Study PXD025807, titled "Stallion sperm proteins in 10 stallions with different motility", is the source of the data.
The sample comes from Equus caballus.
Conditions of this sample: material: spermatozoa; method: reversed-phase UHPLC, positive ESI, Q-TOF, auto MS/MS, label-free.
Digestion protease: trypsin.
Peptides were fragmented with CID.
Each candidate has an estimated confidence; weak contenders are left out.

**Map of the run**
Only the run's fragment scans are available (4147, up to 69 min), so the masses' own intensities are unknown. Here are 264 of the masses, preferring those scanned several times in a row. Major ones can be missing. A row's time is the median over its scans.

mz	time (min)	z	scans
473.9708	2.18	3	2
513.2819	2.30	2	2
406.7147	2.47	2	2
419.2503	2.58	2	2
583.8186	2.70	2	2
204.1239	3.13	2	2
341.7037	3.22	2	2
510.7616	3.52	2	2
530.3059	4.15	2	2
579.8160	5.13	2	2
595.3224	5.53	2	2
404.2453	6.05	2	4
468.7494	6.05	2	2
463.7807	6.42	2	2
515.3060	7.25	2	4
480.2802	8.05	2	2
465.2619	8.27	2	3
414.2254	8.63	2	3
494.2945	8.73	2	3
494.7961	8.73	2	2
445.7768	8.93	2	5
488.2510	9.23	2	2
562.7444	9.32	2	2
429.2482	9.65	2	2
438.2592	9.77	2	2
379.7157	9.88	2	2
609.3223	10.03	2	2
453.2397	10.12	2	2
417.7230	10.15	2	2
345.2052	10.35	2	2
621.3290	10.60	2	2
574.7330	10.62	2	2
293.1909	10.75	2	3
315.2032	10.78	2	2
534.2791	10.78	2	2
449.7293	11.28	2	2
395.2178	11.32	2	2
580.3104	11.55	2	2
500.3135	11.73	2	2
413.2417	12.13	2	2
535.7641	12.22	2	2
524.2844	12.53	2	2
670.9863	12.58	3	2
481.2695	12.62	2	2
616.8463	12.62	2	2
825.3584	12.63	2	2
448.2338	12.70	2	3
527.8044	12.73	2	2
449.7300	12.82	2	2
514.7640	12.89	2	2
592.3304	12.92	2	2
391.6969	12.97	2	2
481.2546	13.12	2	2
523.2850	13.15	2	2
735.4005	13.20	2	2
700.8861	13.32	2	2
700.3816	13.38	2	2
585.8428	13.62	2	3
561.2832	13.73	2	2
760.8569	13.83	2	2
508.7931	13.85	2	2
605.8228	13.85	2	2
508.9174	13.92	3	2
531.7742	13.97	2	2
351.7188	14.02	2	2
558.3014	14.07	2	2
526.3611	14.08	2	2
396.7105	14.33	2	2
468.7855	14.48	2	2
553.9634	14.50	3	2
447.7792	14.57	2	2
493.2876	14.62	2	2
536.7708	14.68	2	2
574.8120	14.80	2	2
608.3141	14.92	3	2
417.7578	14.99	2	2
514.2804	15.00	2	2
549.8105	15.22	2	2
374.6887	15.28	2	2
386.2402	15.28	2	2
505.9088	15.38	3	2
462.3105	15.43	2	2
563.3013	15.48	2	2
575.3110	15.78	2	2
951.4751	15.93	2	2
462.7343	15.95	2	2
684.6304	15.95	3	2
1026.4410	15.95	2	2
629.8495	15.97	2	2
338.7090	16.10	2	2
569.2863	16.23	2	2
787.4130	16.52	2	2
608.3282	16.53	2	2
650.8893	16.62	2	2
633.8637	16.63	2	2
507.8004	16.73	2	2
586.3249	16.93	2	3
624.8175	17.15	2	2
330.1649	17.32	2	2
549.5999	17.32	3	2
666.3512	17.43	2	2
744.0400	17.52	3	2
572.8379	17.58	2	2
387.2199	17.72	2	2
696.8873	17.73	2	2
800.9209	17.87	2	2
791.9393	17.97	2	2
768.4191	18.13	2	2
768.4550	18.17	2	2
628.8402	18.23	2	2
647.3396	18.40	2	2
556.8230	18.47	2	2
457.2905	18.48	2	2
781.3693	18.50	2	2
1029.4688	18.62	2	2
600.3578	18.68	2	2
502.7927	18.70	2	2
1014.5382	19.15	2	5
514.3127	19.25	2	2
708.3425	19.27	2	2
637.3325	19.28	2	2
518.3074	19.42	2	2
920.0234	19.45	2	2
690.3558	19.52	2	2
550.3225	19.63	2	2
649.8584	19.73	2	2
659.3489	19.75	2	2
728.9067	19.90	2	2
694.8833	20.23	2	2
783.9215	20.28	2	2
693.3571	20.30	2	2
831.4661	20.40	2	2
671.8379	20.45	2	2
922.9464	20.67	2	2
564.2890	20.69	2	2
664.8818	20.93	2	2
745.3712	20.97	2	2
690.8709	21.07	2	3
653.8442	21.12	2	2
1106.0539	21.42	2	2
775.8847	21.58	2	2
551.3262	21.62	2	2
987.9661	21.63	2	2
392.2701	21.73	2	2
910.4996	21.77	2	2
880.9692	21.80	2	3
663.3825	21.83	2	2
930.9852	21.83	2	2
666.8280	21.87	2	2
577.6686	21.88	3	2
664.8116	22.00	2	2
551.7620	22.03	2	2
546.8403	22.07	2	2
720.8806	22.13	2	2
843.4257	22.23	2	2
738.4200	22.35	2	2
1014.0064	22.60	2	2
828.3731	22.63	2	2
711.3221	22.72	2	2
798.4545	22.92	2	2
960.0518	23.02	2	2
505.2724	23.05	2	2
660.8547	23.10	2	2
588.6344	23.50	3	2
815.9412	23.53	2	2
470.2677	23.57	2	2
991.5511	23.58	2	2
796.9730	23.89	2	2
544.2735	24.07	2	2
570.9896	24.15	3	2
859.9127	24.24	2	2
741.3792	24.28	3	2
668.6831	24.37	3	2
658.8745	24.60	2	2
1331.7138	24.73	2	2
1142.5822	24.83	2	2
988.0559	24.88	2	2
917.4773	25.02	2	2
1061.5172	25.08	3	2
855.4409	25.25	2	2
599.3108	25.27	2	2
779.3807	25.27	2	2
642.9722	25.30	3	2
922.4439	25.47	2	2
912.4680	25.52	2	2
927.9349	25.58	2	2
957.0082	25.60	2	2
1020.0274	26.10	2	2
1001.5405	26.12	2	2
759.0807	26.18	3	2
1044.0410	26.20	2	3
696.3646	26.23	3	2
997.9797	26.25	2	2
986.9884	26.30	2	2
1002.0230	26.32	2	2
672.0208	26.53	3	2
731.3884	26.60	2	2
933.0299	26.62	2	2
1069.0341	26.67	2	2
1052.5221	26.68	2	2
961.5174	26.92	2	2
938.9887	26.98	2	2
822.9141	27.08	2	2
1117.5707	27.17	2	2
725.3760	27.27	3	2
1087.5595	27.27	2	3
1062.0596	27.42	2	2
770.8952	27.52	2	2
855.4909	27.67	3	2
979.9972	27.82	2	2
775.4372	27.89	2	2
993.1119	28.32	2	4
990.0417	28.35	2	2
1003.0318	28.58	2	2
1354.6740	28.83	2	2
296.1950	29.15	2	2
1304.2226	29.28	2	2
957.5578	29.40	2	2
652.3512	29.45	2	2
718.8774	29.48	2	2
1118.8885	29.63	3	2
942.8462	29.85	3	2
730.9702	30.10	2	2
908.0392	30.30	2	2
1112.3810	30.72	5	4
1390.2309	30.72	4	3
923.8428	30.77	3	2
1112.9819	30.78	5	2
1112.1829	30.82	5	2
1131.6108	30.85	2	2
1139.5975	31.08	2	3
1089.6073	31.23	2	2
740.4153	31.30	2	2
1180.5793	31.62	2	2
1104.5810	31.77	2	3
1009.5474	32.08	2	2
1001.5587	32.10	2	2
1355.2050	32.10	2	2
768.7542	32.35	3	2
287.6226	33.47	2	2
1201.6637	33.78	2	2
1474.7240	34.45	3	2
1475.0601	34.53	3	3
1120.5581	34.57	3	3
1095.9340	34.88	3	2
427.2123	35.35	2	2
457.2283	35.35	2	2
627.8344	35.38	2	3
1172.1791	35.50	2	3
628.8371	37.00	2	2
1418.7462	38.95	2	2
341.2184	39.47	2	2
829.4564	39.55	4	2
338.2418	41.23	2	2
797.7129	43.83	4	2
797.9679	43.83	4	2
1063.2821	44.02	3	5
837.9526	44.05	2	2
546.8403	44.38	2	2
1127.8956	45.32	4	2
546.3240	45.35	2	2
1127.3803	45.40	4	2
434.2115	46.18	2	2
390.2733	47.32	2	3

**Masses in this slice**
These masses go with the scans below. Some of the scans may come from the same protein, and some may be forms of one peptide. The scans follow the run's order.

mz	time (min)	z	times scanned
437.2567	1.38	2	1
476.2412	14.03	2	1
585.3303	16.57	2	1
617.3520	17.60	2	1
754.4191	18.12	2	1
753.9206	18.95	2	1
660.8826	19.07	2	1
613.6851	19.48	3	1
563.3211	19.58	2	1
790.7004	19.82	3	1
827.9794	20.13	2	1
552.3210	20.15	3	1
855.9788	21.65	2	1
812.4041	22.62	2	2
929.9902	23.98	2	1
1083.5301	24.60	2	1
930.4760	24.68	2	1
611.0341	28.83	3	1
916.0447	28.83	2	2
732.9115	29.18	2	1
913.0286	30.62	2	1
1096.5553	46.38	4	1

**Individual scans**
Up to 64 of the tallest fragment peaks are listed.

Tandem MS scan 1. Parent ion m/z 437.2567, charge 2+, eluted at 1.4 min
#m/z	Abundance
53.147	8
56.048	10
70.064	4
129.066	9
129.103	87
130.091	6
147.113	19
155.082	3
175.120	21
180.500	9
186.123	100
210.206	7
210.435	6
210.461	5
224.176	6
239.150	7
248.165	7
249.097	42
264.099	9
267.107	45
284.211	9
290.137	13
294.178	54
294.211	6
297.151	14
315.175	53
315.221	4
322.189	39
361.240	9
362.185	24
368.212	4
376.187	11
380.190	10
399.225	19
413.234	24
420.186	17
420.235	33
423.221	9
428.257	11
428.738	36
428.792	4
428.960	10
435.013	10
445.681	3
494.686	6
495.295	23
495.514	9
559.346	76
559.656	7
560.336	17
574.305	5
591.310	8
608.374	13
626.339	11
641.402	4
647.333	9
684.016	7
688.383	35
First choice: GKEPTLTK, probability 95%
Matched peaks: imm P at 70.06, y1-H2O at 129.10, y1 at 147.11, b2 at 186.12, y2 at 248.17, b3-H2O at 297.15, y3 at 361.24, precursor-H2O²⁺ at 428.26, precursor-NH3²⁺ at 428.74, y5 at 559.35, b6 at 626.34, y6 at 688.38

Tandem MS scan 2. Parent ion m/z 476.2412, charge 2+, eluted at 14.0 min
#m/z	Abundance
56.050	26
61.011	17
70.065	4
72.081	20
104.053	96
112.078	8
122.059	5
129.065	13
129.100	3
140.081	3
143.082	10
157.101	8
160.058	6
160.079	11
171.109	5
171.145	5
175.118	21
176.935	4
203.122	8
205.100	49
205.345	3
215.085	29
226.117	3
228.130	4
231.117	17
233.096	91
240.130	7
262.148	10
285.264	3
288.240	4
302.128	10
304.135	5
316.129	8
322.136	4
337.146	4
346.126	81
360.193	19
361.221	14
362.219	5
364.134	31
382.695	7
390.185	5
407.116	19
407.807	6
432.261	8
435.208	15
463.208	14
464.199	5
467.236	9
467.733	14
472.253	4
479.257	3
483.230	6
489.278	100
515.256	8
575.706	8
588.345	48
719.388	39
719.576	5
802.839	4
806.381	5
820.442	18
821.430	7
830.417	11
First choice: MTMVGAVSR, probability 99%
Matched peaks: imm V at 72.08, imm M at 104.05, internal GA at 129.07, y1 at 175.12, internal MV-CO at 203.12, a2 at 205.10, b2-H2O at 215.09, internal MV at 231.12, b2 at 233.10, y2 at 262.15, b3-H2O at 346.13, y7²⁺ at 360.19, y3 at 361.22, b3 at 364.13, y4 at 432.26, a4 at 435.21, b4 at 463.21, precursor-H2O²⁺ at 467.24, precursor-NH3²⁺ at 467.73, y5-NH3 at 472.25, y5 at 489.28, y6 at 588.35, y7 at 719.39, y8 at 820.44

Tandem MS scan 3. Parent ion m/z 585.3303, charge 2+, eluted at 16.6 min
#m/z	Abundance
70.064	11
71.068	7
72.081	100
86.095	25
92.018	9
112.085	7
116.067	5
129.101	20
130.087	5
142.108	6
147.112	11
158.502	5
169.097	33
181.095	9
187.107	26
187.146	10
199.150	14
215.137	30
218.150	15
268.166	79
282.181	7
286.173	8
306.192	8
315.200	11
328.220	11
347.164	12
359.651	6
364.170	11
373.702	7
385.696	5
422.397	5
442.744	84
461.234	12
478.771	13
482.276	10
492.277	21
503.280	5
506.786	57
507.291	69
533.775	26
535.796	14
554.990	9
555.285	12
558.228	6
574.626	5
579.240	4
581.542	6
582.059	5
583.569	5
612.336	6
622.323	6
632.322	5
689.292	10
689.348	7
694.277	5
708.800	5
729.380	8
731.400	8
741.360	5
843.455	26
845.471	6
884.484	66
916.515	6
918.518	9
First choice: GVPALVDTTPAK as its M+1 isotope, probability 70%; another sequence or form, probability 30%
Matched peaks: imm P at 70.06, imm V at 72.08, imm L/I at 86.10, a2 at 129.10, y1-NH3 at 130.09, y1 at 147.11, y2 at 218.15, internal VPA at 268.17, internal PAL at 282.18, y3 at 315.20, y10²⁺ at 506.79, y10²⁺+i at 507.29, y6 at 632.32, y7 at 731.40

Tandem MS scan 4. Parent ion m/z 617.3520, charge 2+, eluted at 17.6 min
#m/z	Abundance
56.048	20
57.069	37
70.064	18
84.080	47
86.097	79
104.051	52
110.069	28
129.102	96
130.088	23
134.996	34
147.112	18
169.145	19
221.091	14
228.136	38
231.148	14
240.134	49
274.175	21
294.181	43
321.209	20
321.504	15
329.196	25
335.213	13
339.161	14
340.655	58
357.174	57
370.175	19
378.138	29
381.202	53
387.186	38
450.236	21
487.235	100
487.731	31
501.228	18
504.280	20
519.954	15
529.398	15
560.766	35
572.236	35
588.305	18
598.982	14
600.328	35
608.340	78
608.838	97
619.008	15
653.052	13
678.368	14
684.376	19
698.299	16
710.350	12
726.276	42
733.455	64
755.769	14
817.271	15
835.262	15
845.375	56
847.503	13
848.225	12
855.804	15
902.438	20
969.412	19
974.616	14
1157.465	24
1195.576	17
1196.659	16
First choice: EKENLVQVFK, probability 90%
Matched peaks: imm K-NH3 at 84.08, imm L/I at 86.10, y1-H2O at 129.10, y1-NH3 at 130.09, y1 at 147.11, b2-H2O at 240.13, y2 at 294.18, internal ENL at 357.17, b3 at 387.19, b4 at 501.23, y4-NH3 at 504.28, precursor-H2O²⁺ at 608.34, precursor-H2O²⁺+i at 608.84, y6 at 733.46, y7 at 847.50

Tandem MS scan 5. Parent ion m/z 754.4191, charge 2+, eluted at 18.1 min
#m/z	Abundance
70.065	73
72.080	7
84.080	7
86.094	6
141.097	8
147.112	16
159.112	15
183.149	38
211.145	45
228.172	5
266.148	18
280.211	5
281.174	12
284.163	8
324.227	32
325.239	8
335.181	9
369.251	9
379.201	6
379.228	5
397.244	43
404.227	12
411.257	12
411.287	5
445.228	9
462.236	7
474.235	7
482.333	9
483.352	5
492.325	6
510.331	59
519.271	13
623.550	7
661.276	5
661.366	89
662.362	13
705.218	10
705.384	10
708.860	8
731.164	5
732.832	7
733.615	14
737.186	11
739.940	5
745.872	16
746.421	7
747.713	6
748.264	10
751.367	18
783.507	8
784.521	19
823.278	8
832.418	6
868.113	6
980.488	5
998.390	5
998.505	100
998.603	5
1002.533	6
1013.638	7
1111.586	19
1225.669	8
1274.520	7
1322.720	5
First choice: VSPLLPANHVTMTK, probability 90%
Matched peaks: imm P at 70.07, imm V at 72.08, imm K-NH3 at 84.08, imm L/I at 86.09, y1 at 147.11, a2 at 159.11, internal PL-CO at 183.15, internal PL at 211.15, b3-H2O at 266.15, b3 at 284.16, internal PLL at 324.23, a4 at 369.25, y3 at 379.20, b4-H2O at 379.23, b4 at 397.24, internal SPLL at 411.26, y4-H2O at 462.24, a5 at 482.33, b5 at 510.33, y12²⁺ at 661.37, y9-H2O at 980.49, y9 at 998.51, y10 at 1111.59

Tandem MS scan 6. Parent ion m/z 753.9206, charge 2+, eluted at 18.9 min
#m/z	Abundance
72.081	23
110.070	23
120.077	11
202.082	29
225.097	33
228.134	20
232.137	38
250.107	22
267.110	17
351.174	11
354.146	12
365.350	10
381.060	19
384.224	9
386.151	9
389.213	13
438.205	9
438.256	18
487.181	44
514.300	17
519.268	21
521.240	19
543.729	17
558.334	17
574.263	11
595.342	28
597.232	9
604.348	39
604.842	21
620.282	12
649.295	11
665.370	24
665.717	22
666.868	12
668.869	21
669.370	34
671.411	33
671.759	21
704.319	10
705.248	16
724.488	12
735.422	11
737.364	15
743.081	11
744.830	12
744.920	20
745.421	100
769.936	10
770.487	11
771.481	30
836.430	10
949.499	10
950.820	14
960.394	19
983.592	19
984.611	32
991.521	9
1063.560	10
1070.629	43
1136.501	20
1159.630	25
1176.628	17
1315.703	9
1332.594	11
First choice: AVEHSNVVINLVGR, probability 99%
Matched peaks: imm V at 72.08, imm H at 110.07, internal SN at 202.08, internal HS at 225.10, internal IN at 228.13, y2 at 232.14, internal EH at 267.11, internal NLVG at 384.22, y5 at 558.33, y11-H2O²⁺ at 595.34, y11²⁺ at 604.35, b6-H2O at 620.28, b13²⁺ at 666.87, y12²⁺ at 668.87, y12²⁺+i at 669.37, y6 at 671.41, b7 at 737.36, precursor-H2O²⁺ at 744.92, precursor-NH3²⁺ at 745.42, y7 at 770.49, b8 at 836.43, b9 at 949.50, y9 at 983.59, b10 at 1063.56, y10 at 1070.63, b11-NH3 at 1159.63, b11 at 1176.63, b13-NH3 at 1315.70

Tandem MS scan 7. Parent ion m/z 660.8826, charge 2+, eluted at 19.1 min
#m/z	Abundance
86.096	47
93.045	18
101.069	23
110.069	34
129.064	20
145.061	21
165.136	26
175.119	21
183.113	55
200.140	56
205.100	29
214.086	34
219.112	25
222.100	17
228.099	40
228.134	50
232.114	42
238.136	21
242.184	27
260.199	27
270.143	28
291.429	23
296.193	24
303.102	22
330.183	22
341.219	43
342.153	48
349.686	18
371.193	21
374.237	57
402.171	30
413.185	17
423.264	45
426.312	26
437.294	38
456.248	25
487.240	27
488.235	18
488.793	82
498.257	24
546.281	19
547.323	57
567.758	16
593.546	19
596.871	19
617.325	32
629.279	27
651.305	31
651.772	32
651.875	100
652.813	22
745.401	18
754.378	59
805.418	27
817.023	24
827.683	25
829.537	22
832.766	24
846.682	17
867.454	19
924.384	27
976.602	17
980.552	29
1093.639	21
First choice: QVILLHAELER, probability 99%
Matched peaks: imm L/I at 86.10, a1 at 101.07, imm H at 110.07, y1 at 175.12, a2 at 200.14, b2 at 228.13, b3 at 341.22, y4 at 546.28, y9²⁺ at 547.32, y5 at 617.33, precursor-H2O²⁺ at 651.88, y6 at 754.38, y7 at 867.45, y8 at 980.55, y9 at 1093.64

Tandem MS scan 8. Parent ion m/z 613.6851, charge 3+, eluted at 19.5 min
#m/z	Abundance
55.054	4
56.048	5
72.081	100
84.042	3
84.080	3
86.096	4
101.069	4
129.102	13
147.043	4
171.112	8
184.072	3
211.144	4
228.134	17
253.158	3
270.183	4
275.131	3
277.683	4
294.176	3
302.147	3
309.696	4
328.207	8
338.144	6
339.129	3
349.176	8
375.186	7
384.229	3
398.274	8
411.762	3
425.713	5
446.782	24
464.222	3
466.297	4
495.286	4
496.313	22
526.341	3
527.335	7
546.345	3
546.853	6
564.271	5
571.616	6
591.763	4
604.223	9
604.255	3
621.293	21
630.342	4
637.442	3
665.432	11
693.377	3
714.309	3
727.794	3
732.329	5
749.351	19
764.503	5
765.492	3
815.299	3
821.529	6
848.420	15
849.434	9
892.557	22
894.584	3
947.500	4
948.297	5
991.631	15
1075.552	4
First choice: KAVVGPLVGAVVQGTNSSR, probability 99%
Matched peaks: imm V at 72.08, imm K-NH3 at 84.08, imm L/I at 86.10, imm Q at 101.07, internal AV at 171.11, internal PL at 211.14, internal VQ at 228.13, y6-H2O²⁺ at 302.15, y3 at 349.18, y7²⁺ at 375.19, b4 at 398.27, b10²⁺ at 446.78, b11²⁺ at 496.31, y5 at 564.27, y6 at 621.29, a7 at 637.44, b7 at 665.43, y7-NH3 at 732.33, y7 at 749.35, b8 at 764.50, b9 at 821.53, y8 at 848.42, b10 at 892.56, y9 at 947.50, b11 at 991.63, y11 at 1075.55

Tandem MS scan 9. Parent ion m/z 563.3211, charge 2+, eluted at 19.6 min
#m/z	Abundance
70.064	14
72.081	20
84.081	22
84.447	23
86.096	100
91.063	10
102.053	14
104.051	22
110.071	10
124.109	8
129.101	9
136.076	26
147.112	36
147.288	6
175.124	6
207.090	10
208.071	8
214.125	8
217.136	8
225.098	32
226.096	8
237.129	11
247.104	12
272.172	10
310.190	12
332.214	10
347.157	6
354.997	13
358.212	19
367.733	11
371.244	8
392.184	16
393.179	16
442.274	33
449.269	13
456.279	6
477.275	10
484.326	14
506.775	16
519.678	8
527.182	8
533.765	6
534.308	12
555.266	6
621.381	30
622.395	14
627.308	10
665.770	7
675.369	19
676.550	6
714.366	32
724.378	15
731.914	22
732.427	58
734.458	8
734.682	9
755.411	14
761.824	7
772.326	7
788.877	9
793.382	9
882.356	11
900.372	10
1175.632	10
First choice: LDYIHIVPR, probability 99%
Matched peaks: imm P at 70.06, imm V at 72.08, imm L/I at 86.10, imm H at 110.07, imm Y at 136.08, y2 at 272.17, y6²⁺ at 367.73, y3 at 371.24, b3 at 392.18, y7²⁺ at 449.27, y4 at 484.33, y8²⁺ at 506.78, y5 at 621.38, y6 at 734.46, b6 at 755.41

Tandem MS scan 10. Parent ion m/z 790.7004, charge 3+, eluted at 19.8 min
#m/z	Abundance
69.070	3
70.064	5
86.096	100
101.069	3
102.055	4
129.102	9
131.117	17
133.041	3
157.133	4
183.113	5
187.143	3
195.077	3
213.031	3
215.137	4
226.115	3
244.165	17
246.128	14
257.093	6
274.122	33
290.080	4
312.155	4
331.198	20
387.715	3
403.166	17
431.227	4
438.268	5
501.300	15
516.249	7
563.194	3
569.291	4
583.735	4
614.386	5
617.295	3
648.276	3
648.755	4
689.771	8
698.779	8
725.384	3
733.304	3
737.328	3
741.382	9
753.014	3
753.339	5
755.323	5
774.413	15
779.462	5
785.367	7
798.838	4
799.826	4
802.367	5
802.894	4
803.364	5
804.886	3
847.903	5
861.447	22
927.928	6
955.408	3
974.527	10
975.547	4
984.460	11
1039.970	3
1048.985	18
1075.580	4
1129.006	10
First choice: IC[+57.0215]ELC[+57.0215]SC[+57.0215]KDETLSC[+57.0215]IGLSPK, probability 99%
Matched peaks: imm P at 70.06, imm L/I at 86.10, imm E at 102.06, y1-H2O at 129.10, imm C(cam) at 133.04, internal TL-CO at 187.14, internal TL at 215.14, y2 at 244.17, a2 at 246.13, b2 at 274.12, internal C[+57.0215]E at 290.08, y3 at 331.20, y7²⁺ at 387.72, b3 at 403.17, y8²⁺ at 431.23, y5 at 501.30, b4 at 516.25, internal C[+57.0215]ELC[+57.0215] at 563.19, b9²⁺ at 583.74, y6 at 614.39, b11-H2O²⁺ at 689.77, b11²⁺ at 698.78, b12²⁺ at 755.32, y7 at 774.41, b13²⁺ at 798.84, y15²⁺ at 847.90, y8 at 861.45, y16²⁺ at 927.93, y9 at 974.53, y17²⁺ at 984.46, y18-H2O²⁺ at 1039.97, y18²⁺ at 1048.99, y10 at 1075.58, y19²⁺ at 1129.01

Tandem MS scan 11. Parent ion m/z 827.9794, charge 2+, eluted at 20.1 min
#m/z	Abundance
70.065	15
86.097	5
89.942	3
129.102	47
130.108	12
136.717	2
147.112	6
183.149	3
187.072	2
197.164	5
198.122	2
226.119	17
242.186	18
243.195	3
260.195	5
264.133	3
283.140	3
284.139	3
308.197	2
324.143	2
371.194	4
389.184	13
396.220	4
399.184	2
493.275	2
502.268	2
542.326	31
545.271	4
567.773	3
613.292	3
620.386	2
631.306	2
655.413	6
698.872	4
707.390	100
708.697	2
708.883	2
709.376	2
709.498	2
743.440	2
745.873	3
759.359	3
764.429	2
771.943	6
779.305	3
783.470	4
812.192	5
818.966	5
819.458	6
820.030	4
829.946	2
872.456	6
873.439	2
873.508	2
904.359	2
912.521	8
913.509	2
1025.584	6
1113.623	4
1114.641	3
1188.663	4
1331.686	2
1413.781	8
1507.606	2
First choice: LKPQYLEQLPGQLK, probability 99%
Matched peaks: imm P at 70.07, imm L/I at 86.10, y1-H2O at 129.10, y1 at 147.11, internal PQ-CO at 198.12, internal PQ at 226.12, b2 at 242.19, y2 at 260.20, internal PGQ at 283.14, internal LEQ at 371.19, internal QLPG at 396.22, internal PQYL at 502.27, y5 at 542.33, internal PQYLE at 631.31, y6 at 655.41, y12-NH3²⁺ at 698.87, y12²⁺ at 707.39, b6 at 743.44, y7 at 783.47, precursor-H2O²⁺ at 818.97, precursor-NH3²⁺ at 819.46, y8 at 912.52, y9 at 1025.58, b9 at 1113.62, y10 at 1188.66, y12 at 1413.78

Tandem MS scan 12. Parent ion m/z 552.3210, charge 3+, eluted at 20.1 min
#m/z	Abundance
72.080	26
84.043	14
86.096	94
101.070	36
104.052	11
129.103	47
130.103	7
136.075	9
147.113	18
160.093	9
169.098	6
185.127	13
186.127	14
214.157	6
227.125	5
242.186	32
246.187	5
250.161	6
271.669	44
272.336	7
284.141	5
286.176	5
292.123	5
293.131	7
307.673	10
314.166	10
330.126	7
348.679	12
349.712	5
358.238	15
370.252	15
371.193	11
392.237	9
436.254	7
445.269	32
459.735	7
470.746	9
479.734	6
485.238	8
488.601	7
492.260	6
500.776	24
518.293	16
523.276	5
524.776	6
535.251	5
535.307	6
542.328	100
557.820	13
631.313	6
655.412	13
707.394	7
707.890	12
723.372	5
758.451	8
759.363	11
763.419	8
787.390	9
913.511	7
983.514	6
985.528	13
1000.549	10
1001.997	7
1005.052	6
Same neutral mass as scan 11, at another charge and at about the same time. Recurring here: that scan's b2, y1, y5, y6 and y12²⁺.
First choice: LKPQYLEQLPGQLK, probability 90%
Matched peaks: imm E-H2O at 84.04, imm L/I at 86.10, imm Q at 101.07, y1-H2O at 129.10, imm Y at 136.08, y1 at 147.11, b2 at 242.19, y5²⁺ at 271.67, internal LEQ at 371.19, y7²⁺ at 392.24, b8-NH3²⁺ at 492.26, b8²⁺ at 500.78, y5 at 542.33, y6 at 655.41, y12²⁺ at 707.39, internal PQYLEQ at 759.36, b8-NH3 at 983.51, b8 at 1000.55

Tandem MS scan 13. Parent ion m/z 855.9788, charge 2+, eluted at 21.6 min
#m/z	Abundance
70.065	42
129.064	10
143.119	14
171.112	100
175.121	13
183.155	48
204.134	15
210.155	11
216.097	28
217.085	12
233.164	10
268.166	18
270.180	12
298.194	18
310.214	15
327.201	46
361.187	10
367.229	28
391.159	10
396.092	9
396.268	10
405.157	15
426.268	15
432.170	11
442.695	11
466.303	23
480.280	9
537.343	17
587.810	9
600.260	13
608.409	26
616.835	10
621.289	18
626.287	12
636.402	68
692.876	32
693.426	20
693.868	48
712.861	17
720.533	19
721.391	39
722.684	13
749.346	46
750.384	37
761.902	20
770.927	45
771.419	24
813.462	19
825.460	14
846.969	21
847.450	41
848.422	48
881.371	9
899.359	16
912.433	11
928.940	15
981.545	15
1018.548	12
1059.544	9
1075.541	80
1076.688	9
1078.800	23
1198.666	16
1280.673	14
Against scan 8, this peptide measures about 128.09 Da lighter. Shared peaks include that scan's y6, y7, y8 and y11. Moved by the same mass: scan 8's b4 to 270.18 (b3 here), b7 to 537.34 (b6 here), b8 to 636.40 (b7 here), b9 to 693.43 (b8 here).
First choice: AVVGPLVGAVVQGTNSSR, probability 99%
Matched peaks: imm P at 70.07, internal GA at 129.06, a2 at 143.12, b2 at 171.11, y1 at 175.12, internal TN at 216.10, internal GPL at 268.17, b3 at 270.18, internal PLV at 310.21, b4 at 327.20, internal VGPL at 367.23, b6 at 537.34, y12²⁺ at 587.81, a7 at 608.41, y6 at 621.29, b7 at 636.40, y14²⁺ at 692.88, b8 at 693.43, y15²⁺ at 721.39, y7 at 749.35, y16²⁺ at 770.93, precursor-H2O²⁺ at 846.97, precursor-NH3²⁺ at 847.45, y8 at 848.42, y11 at 1075.54

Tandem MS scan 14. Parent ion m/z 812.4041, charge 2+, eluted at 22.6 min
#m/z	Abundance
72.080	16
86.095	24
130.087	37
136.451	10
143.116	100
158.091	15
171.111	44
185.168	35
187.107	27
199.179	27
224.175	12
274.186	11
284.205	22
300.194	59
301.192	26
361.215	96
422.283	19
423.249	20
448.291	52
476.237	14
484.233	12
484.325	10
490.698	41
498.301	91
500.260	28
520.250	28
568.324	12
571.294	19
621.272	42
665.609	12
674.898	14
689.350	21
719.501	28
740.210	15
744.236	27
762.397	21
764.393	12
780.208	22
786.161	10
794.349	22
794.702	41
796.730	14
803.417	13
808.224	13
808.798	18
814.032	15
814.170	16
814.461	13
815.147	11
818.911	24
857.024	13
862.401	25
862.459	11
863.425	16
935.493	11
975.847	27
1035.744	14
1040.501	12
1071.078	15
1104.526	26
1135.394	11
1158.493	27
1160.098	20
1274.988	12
First choice: AVLVDLEPGTMDSVR with a sodium ion in place of a proton (+21.982 Da) (unlocalised), probability 90%
Matched peaks: imm V at 72.08, imm L/I at 86.10, a2 at 143.12, y1-NH3 at 158.09, b2 at 171.11, y2 at 274.19, y3 at 361.22, y4 at 476.24, b5 at 498.30, y11²⁺ at 621.27, b7 at 762.40, y8 at 862.40

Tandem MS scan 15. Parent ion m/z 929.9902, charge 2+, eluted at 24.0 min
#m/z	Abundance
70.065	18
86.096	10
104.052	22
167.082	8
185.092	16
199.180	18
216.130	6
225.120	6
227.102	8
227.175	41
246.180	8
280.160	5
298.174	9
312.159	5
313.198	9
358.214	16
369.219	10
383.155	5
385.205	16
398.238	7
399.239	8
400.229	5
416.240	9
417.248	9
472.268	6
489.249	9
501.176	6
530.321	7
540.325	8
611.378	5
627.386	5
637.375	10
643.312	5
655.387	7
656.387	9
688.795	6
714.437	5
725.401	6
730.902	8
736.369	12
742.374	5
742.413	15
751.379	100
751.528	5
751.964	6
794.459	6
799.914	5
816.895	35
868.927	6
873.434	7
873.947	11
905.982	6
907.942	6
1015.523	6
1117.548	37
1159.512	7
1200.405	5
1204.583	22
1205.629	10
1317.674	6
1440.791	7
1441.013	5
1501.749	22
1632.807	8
First choice: ILMPSLSPTMEEGNIVK, probability 99%
Matched peaks: imm P at 70.07, imm L/I at 86.10, imm M at 104.05, internal PS-H2O at 167.08, internal PS at 185.09, a2 at 199.18, b2 at 227.18, y2 at 246.18, internal PSL at 298.17, b3 at 358.21, internal PSLS at 385.21, y5 at 530.32, a6 at 627.39, b6-H2O at 637.38, b6 at 655.39, y14-H2O²⁺ at 742.37, b7 at 742.41, y14²⁺ at 751.38, y15²⁺ at 816.90, y16²⁺ at 873.43, y10 at 1117.55, y11 at 1204.58, y12 at 1317.67, y14 at 1501.75, y15 at 1632.81

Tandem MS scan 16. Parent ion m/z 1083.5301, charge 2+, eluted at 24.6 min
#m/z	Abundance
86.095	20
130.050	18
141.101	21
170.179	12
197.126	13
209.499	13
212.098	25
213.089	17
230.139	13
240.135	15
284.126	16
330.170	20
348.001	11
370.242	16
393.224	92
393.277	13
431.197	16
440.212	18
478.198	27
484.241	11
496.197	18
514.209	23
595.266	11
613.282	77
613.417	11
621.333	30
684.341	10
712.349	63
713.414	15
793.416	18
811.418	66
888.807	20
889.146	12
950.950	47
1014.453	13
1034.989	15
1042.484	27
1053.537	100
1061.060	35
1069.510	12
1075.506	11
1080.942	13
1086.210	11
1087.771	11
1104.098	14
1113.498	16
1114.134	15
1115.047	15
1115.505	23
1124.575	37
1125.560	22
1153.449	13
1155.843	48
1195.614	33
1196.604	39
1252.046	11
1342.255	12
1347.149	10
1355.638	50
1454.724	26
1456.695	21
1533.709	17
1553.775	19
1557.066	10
First choice: VPADTEVVC[+57.0215]AAPTAYIDFAR, probability 99%
Matched peaks: imm L/I at 86.10, b2 at 197.13, internal AAP at 240.14, internal PAD at 284.13, y3 at 393.22, b5 at 484.24, internal PADTE at 514.21, b6-H2O at 595.27, b6 at 613.28, y5 at 621.33, b7 at 712.35, b8 at 811.42, b10 at 1042.48, y9 at 1053.54, y10 at 1124.58, y11 at 1195.61, y12 at 1355.64, y14 at 1553.78

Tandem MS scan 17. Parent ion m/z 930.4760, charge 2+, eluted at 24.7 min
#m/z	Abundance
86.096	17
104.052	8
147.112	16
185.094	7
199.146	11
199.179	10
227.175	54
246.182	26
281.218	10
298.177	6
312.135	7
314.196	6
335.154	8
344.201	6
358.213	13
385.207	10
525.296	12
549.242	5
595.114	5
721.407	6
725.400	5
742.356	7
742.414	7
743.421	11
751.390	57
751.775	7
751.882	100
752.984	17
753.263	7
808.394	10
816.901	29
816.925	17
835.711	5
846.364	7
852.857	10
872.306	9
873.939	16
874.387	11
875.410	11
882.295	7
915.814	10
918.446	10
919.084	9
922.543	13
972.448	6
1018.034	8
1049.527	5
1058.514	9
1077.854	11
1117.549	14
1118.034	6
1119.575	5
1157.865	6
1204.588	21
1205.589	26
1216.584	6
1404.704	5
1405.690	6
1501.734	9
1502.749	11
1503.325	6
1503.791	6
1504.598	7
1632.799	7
First choice: ILMPSLSPTMEEGNIVK as its M+1 isotope, probability 60%; another sequence or form, probability 40%
Matched peaks: imm L/I at 86.10, imm M at 104.05, y1 at 147.11, a2 at 199.18, b2 at 227.18, y2 at 246.18, internal PSL at 298.18, b3 at 358.21, internal PSLS at 385.21, b7 at 742.41, b7+i at 743.42, y14²⁺ at 751.39, y15-NH3²⁺ at 808.39, y15²⁺ at 816.90, y10 at 1117.55, y11 at 1204.59, y11+i at 1205.59, y13 at 1404.70, y14 at 1501.73, y14+i at 1502.75, y15 at 1632.80

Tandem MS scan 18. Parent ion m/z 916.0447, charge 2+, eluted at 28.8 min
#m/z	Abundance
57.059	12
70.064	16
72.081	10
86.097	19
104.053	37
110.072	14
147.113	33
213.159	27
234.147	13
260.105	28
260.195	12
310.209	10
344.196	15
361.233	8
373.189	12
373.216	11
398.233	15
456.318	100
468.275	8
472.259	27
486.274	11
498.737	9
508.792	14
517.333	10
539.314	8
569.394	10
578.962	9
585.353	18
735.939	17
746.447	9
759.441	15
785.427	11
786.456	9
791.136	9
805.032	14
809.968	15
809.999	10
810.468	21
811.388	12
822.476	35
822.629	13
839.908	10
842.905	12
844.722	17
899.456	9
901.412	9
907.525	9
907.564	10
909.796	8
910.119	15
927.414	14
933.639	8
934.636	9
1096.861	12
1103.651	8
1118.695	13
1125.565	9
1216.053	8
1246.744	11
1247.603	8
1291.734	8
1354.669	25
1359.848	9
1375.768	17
First choice: VLMQLQADILHIPVIK, probability 99%
Matched peaks: imm P at 70.06, imm V at 72.08, imm L/I at 86.10, imm M at 104.05, imm H at 110.07, y1 at 147.11, b2 at 213.16, internal MQ at 260.11, y2 at 260.20, internal IPV at 310.21, b3 at 344.20, internal LMQ at 373.19, y4 at 456.32, b4 at 472.26, internal LMQL at 486.27, y5 at 569.39, b5 at 585.35, y13-NH3²⁺ at 735.94, b14²⁺ at 786.46, y14²⁺ at 809.97, y14²⁺+i at 810.47, b8 at 899.46, precursor-NH3²⁺ at 907.53, y10 at 1118.70, y11 at 1246.74, y12 at 1359.85, b12 at 1375.77

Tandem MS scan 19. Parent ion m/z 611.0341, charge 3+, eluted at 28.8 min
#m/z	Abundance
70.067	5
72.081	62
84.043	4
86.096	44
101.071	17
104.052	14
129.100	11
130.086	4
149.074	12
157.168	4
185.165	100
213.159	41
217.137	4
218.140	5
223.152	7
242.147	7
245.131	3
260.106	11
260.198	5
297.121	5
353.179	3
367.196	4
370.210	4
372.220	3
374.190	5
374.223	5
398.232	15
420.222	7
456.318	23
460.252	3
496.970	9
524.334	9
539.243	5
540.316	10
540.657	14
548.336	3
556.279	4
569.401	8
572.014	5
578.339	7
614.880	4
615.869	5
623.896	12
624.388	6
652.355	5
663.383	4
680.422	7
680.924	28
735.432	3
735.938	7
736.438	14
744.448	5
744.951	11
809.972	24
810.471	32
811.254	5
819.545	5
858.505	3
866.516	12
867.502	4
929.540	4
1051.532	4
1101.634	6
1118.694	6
The same neutral mass as scan 18, in a different charge state and at about the same time. Shared peaks include that scan's b2, y2, y4, y5, y10 and y14²⁺.
First choice: VLMQLQADILHIPVIK, probability 99%
Matched peaks: imm P at 70.07, imm V at 72.08, imm Q-NH3 at 84.04, imm L/I at 86.10, imm Q at 101.07, imm M at 104.05, y1-NH3 at 130.09, a2 at 185.17, b2 at 213.16, internal LM-CO at 217.14, internal LM at 245.13, internal MQ at 260.11, y2 at 260.20, internal QLQ at 370.21, y4 at 456.32, y9²⁺ at 524.33, y14³⁺ at 540.32, y5 at 569.40, y11-H2O²⁺ at 614.88, y12²⁺ at 680.42, y13-NH3²⁺ at 735.94, y13²⁺ at 744.45, y14²⁺ at 809.97, y14²⁺+i at 810.47, y7 at 819.55, y15²⁺ at 866.52, y10 at 1118.69

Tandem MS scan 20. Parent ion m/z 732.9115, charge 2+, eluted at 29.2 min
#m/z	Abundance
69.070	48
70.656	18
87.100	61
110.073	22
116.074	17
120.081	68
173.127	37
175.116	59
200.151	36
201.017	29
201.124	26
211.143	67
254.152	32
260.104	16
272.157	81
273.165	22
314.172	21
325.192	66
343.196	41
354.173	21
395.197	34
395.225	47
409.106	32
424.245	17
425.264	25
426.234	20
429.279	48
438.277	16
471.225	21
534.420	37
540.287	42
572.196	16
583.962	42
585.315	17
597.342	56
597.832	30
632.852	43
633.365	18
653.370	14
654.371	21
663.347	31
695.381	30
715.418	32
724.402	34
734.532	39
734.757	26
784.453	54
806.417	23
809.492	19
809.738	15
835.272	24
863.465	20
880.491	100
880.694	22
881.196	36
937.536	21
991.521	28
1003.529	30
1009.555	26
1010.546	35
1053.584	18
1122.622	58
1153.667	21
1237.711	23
First choice: SLAALENIIDHLR, probability 99%
Matched peaks: imm H at 110.07, a2 at 173.13, y1 at 175.12, b2 at 201.12, b3-H2O at 254.15, b3 at 272.16, internal ALE at 314.17, b4-H2O at 325.19, b4 at 343.20, y3 at 425.26, b5-H2O at 438.28, y4 at 540.29, b6 at 585.32, y10²⁺ at 597.34, y11²⁺ at 632.85, y5 at 653.37, precursor-NH3²⁺ at 724.40, y7-NH3 at 863.47, y7 at 880.49, y8-H2O at 991.52, y8 at 1009.56, y9 at 1122.62

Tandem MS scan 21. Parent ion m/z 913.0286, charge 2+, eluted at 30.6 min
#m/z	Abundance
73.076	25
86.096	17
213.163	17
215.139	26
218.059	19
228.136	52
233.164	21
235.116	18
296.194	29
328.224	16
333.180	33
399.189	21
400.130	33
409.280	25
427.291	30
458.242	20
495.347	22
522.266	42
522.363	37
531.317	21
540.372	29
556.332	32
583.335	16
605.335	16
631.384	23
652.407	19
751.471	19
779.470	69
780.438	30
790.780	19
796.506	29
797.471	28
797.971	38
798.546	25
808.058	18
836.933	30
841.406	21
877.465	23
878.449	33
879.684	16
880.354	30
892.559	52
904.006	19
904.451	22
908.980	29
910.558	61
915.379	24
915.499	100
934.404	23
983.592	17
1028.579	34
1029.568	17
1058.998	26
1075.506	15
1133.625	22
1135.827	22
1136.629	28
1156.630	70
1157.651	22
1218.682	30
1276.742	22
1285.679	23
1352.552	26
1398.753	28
First choice: VLTILEQLPGMVVVADK, probability 99%
Matched peaks: imm L/I at 86.10, b2 at 213.16, internal LT at 215.14, b3-H2O at 296.19, internal LTI at 328.22, y3 at 333.18, b4-H2O at 409.28, b4 at 427.29, b5-H2O at 522.36, y5 at 531.32, b5 at 540.37, b7-H2O at 779.47, b7-NH3 at 780.44, b7 at 797.47, b8-H2O at 892.56, precursor-H2O²⁺ at 904.01, b8 at 910.56, y9 at 915.50, y10 at 1028.58, y11 at 1156.63, b12-H2O at 1276.74, y12 at 1285.68, y13 at 1398.75

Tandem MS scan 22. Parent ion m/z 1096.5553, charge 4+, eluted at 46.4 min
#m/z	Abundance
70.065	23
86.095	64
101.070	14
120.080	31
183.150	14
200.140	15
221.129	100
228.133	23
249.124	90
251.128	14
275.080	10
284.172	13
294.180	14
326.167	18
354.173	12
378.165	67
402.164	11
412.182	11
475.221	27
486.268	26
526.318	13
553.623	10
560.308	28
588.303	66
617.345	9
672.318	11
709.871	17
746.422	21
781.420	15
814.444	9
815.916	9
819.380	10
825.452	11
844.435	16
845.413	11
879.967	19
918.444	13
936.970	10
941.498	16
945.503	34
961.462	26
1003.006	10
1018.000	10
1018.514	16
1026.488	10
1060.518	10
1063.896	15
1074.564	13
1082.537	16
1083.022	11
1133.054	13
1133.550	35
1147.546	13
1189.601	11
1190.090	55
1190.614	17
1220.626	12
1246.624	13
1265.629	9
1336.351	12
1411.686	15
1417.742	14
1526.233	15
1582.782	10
First choice: TFEPLPFLQFINLGC[+57.0215]NLLTELSFGTFQAWHGMQFLHK as its M+1 isotope, probability 75%; TFEPLPFLQFIN[+0.9840]LGC[+57.0215]NLLTELSFGTFQAWHGMQFLHK, probability 5%; TFEPLPFLQ[+0.9840]FINLGC[+57.0215]NLLTELSFGTFQAWHGMQFLHK, probability 5%
Matched peaks for the leading candidate: imm P at 70.07, imm L/I at 86.10, imm Q at 101.07, imm F at 120.08, internal IN-CO at 200.14, a2 at 221.13, internal IN at 228.13, b2 at 249.12, internal C[+57.0215]N at 275.08, y2 at 284.17, b3 at 378.17, b4 at 475.22, internal PFLQ at 486.27, a5 at 560.31, b5 at 588.30, internal PFLQFI at 746.42, y13²⁺ at 815.92, b8 at 945.50, y16²⁺ at 961.46, y17²⁺ at 1018.00, y18²⁺ at 1082.54, y19²⁺ at 1133.05, y19²⁺+i at 1133.55, y20²⁺ at 1189.60, b10 at 1220.63, y32³⁺ at 1265.63, y24²⁺ at 1411.69

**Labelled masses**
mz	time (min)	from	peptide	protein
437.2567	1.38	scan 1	GKEPTLTK	IZUMO1
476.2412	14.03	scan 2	MTMVGAVSR	TPPP2
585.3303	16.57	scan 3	GVPALVDTTPAK as its M+1 isotope (uncertain)	DCDC2C, if the peptide is right
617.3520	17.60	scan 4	EKENLVQVFK	DMAC2L
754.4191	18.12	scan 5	VSPLLPANHVTMTK	IARS2
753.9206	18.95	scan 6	AVEHSNVVINLVGR	NADH dehydrogenase [ubiquinone] 1 alpha subcomplex subunit 9, mitochondrial (K9K273)
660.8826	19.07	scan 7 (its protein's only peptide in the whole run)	QVILLHAELER	DCAKD (rests on one peptide)
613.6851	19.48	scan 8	KAVVGPLVGAVVQGTNSSR	GK2
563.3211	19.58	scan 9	LDYIHIVPR	DCDC2C
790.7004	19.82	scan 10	IC[+57.0215]ELC[+57.0215]SC[+57.0215]KDETLSC[+57.0215]IGLSPK	LRRC37A/B like protein 1 C-terminal domain-containing protein (A0A9L0T5T2)
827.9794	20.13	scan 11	LKPQYLEQLPGQLK	Glutathione S-transferase (A0A9L0SB09)
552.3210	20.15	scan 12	LKPQYLEQLPGQLK	Glutathione S-transferase (A0A9L0SB09)
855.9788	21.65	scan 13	AVVGPLVGAVVQGTNSSR	GK2
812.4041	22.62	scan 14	AVLVDLEPGTMDSVR + a sodium ion in place of a proton (+21.982 Da) (site open)	TUBB4A
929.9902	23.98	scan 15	ILMPSLSPTMEEGNIVK	PDHX
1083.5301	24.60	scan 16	VPADTEVVC[+57.0215]AAPTAYIDFAR	TPI1
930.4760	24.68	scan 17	ILMPSLSPTMEEGNIVK as its M+1 isotope (uncertain)	PDHX, if the peptide is right
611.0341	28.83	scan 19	VLMQLQADILHIPVIK	GK2
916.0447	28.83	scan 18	VLMQLQADILHIPVIK	GK2
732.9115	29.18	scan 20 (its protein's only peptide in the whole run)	SLAALENIIDHLR	Uncharacterized protein (A0A3Q2I1Z1) (rests on one peptide)
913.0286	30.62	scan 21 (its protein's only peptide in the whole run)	VLTILEQLPGMVVVADK	PLBD2 (rests on one peptide)
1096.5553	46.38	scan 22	TFEPLPFLQFINLGC[+57.0215]NLLTELSFGTFQAWHGMQFLHK as its M+1 isotope (modification uncertain)	LRRC37A/B like protein 1 C-terminal domain-containing protein (A0A9L0T5T2)

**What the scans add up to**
- Scans 8, 13, 18 and 19: 3 peptides of glycerol kinase (GK2, F6UEE0). These scans cover residues 6-24 and 409-424 of its 529 residues.
- Scans 10 and 22: 2 peptides of LRRC37A/B like protein 1 C-terminal domain-containing protein (LOC100063851, A0A9L0T5T2). These scans cover residues 1082-1101 and 1184-1220 of its 2060 residues.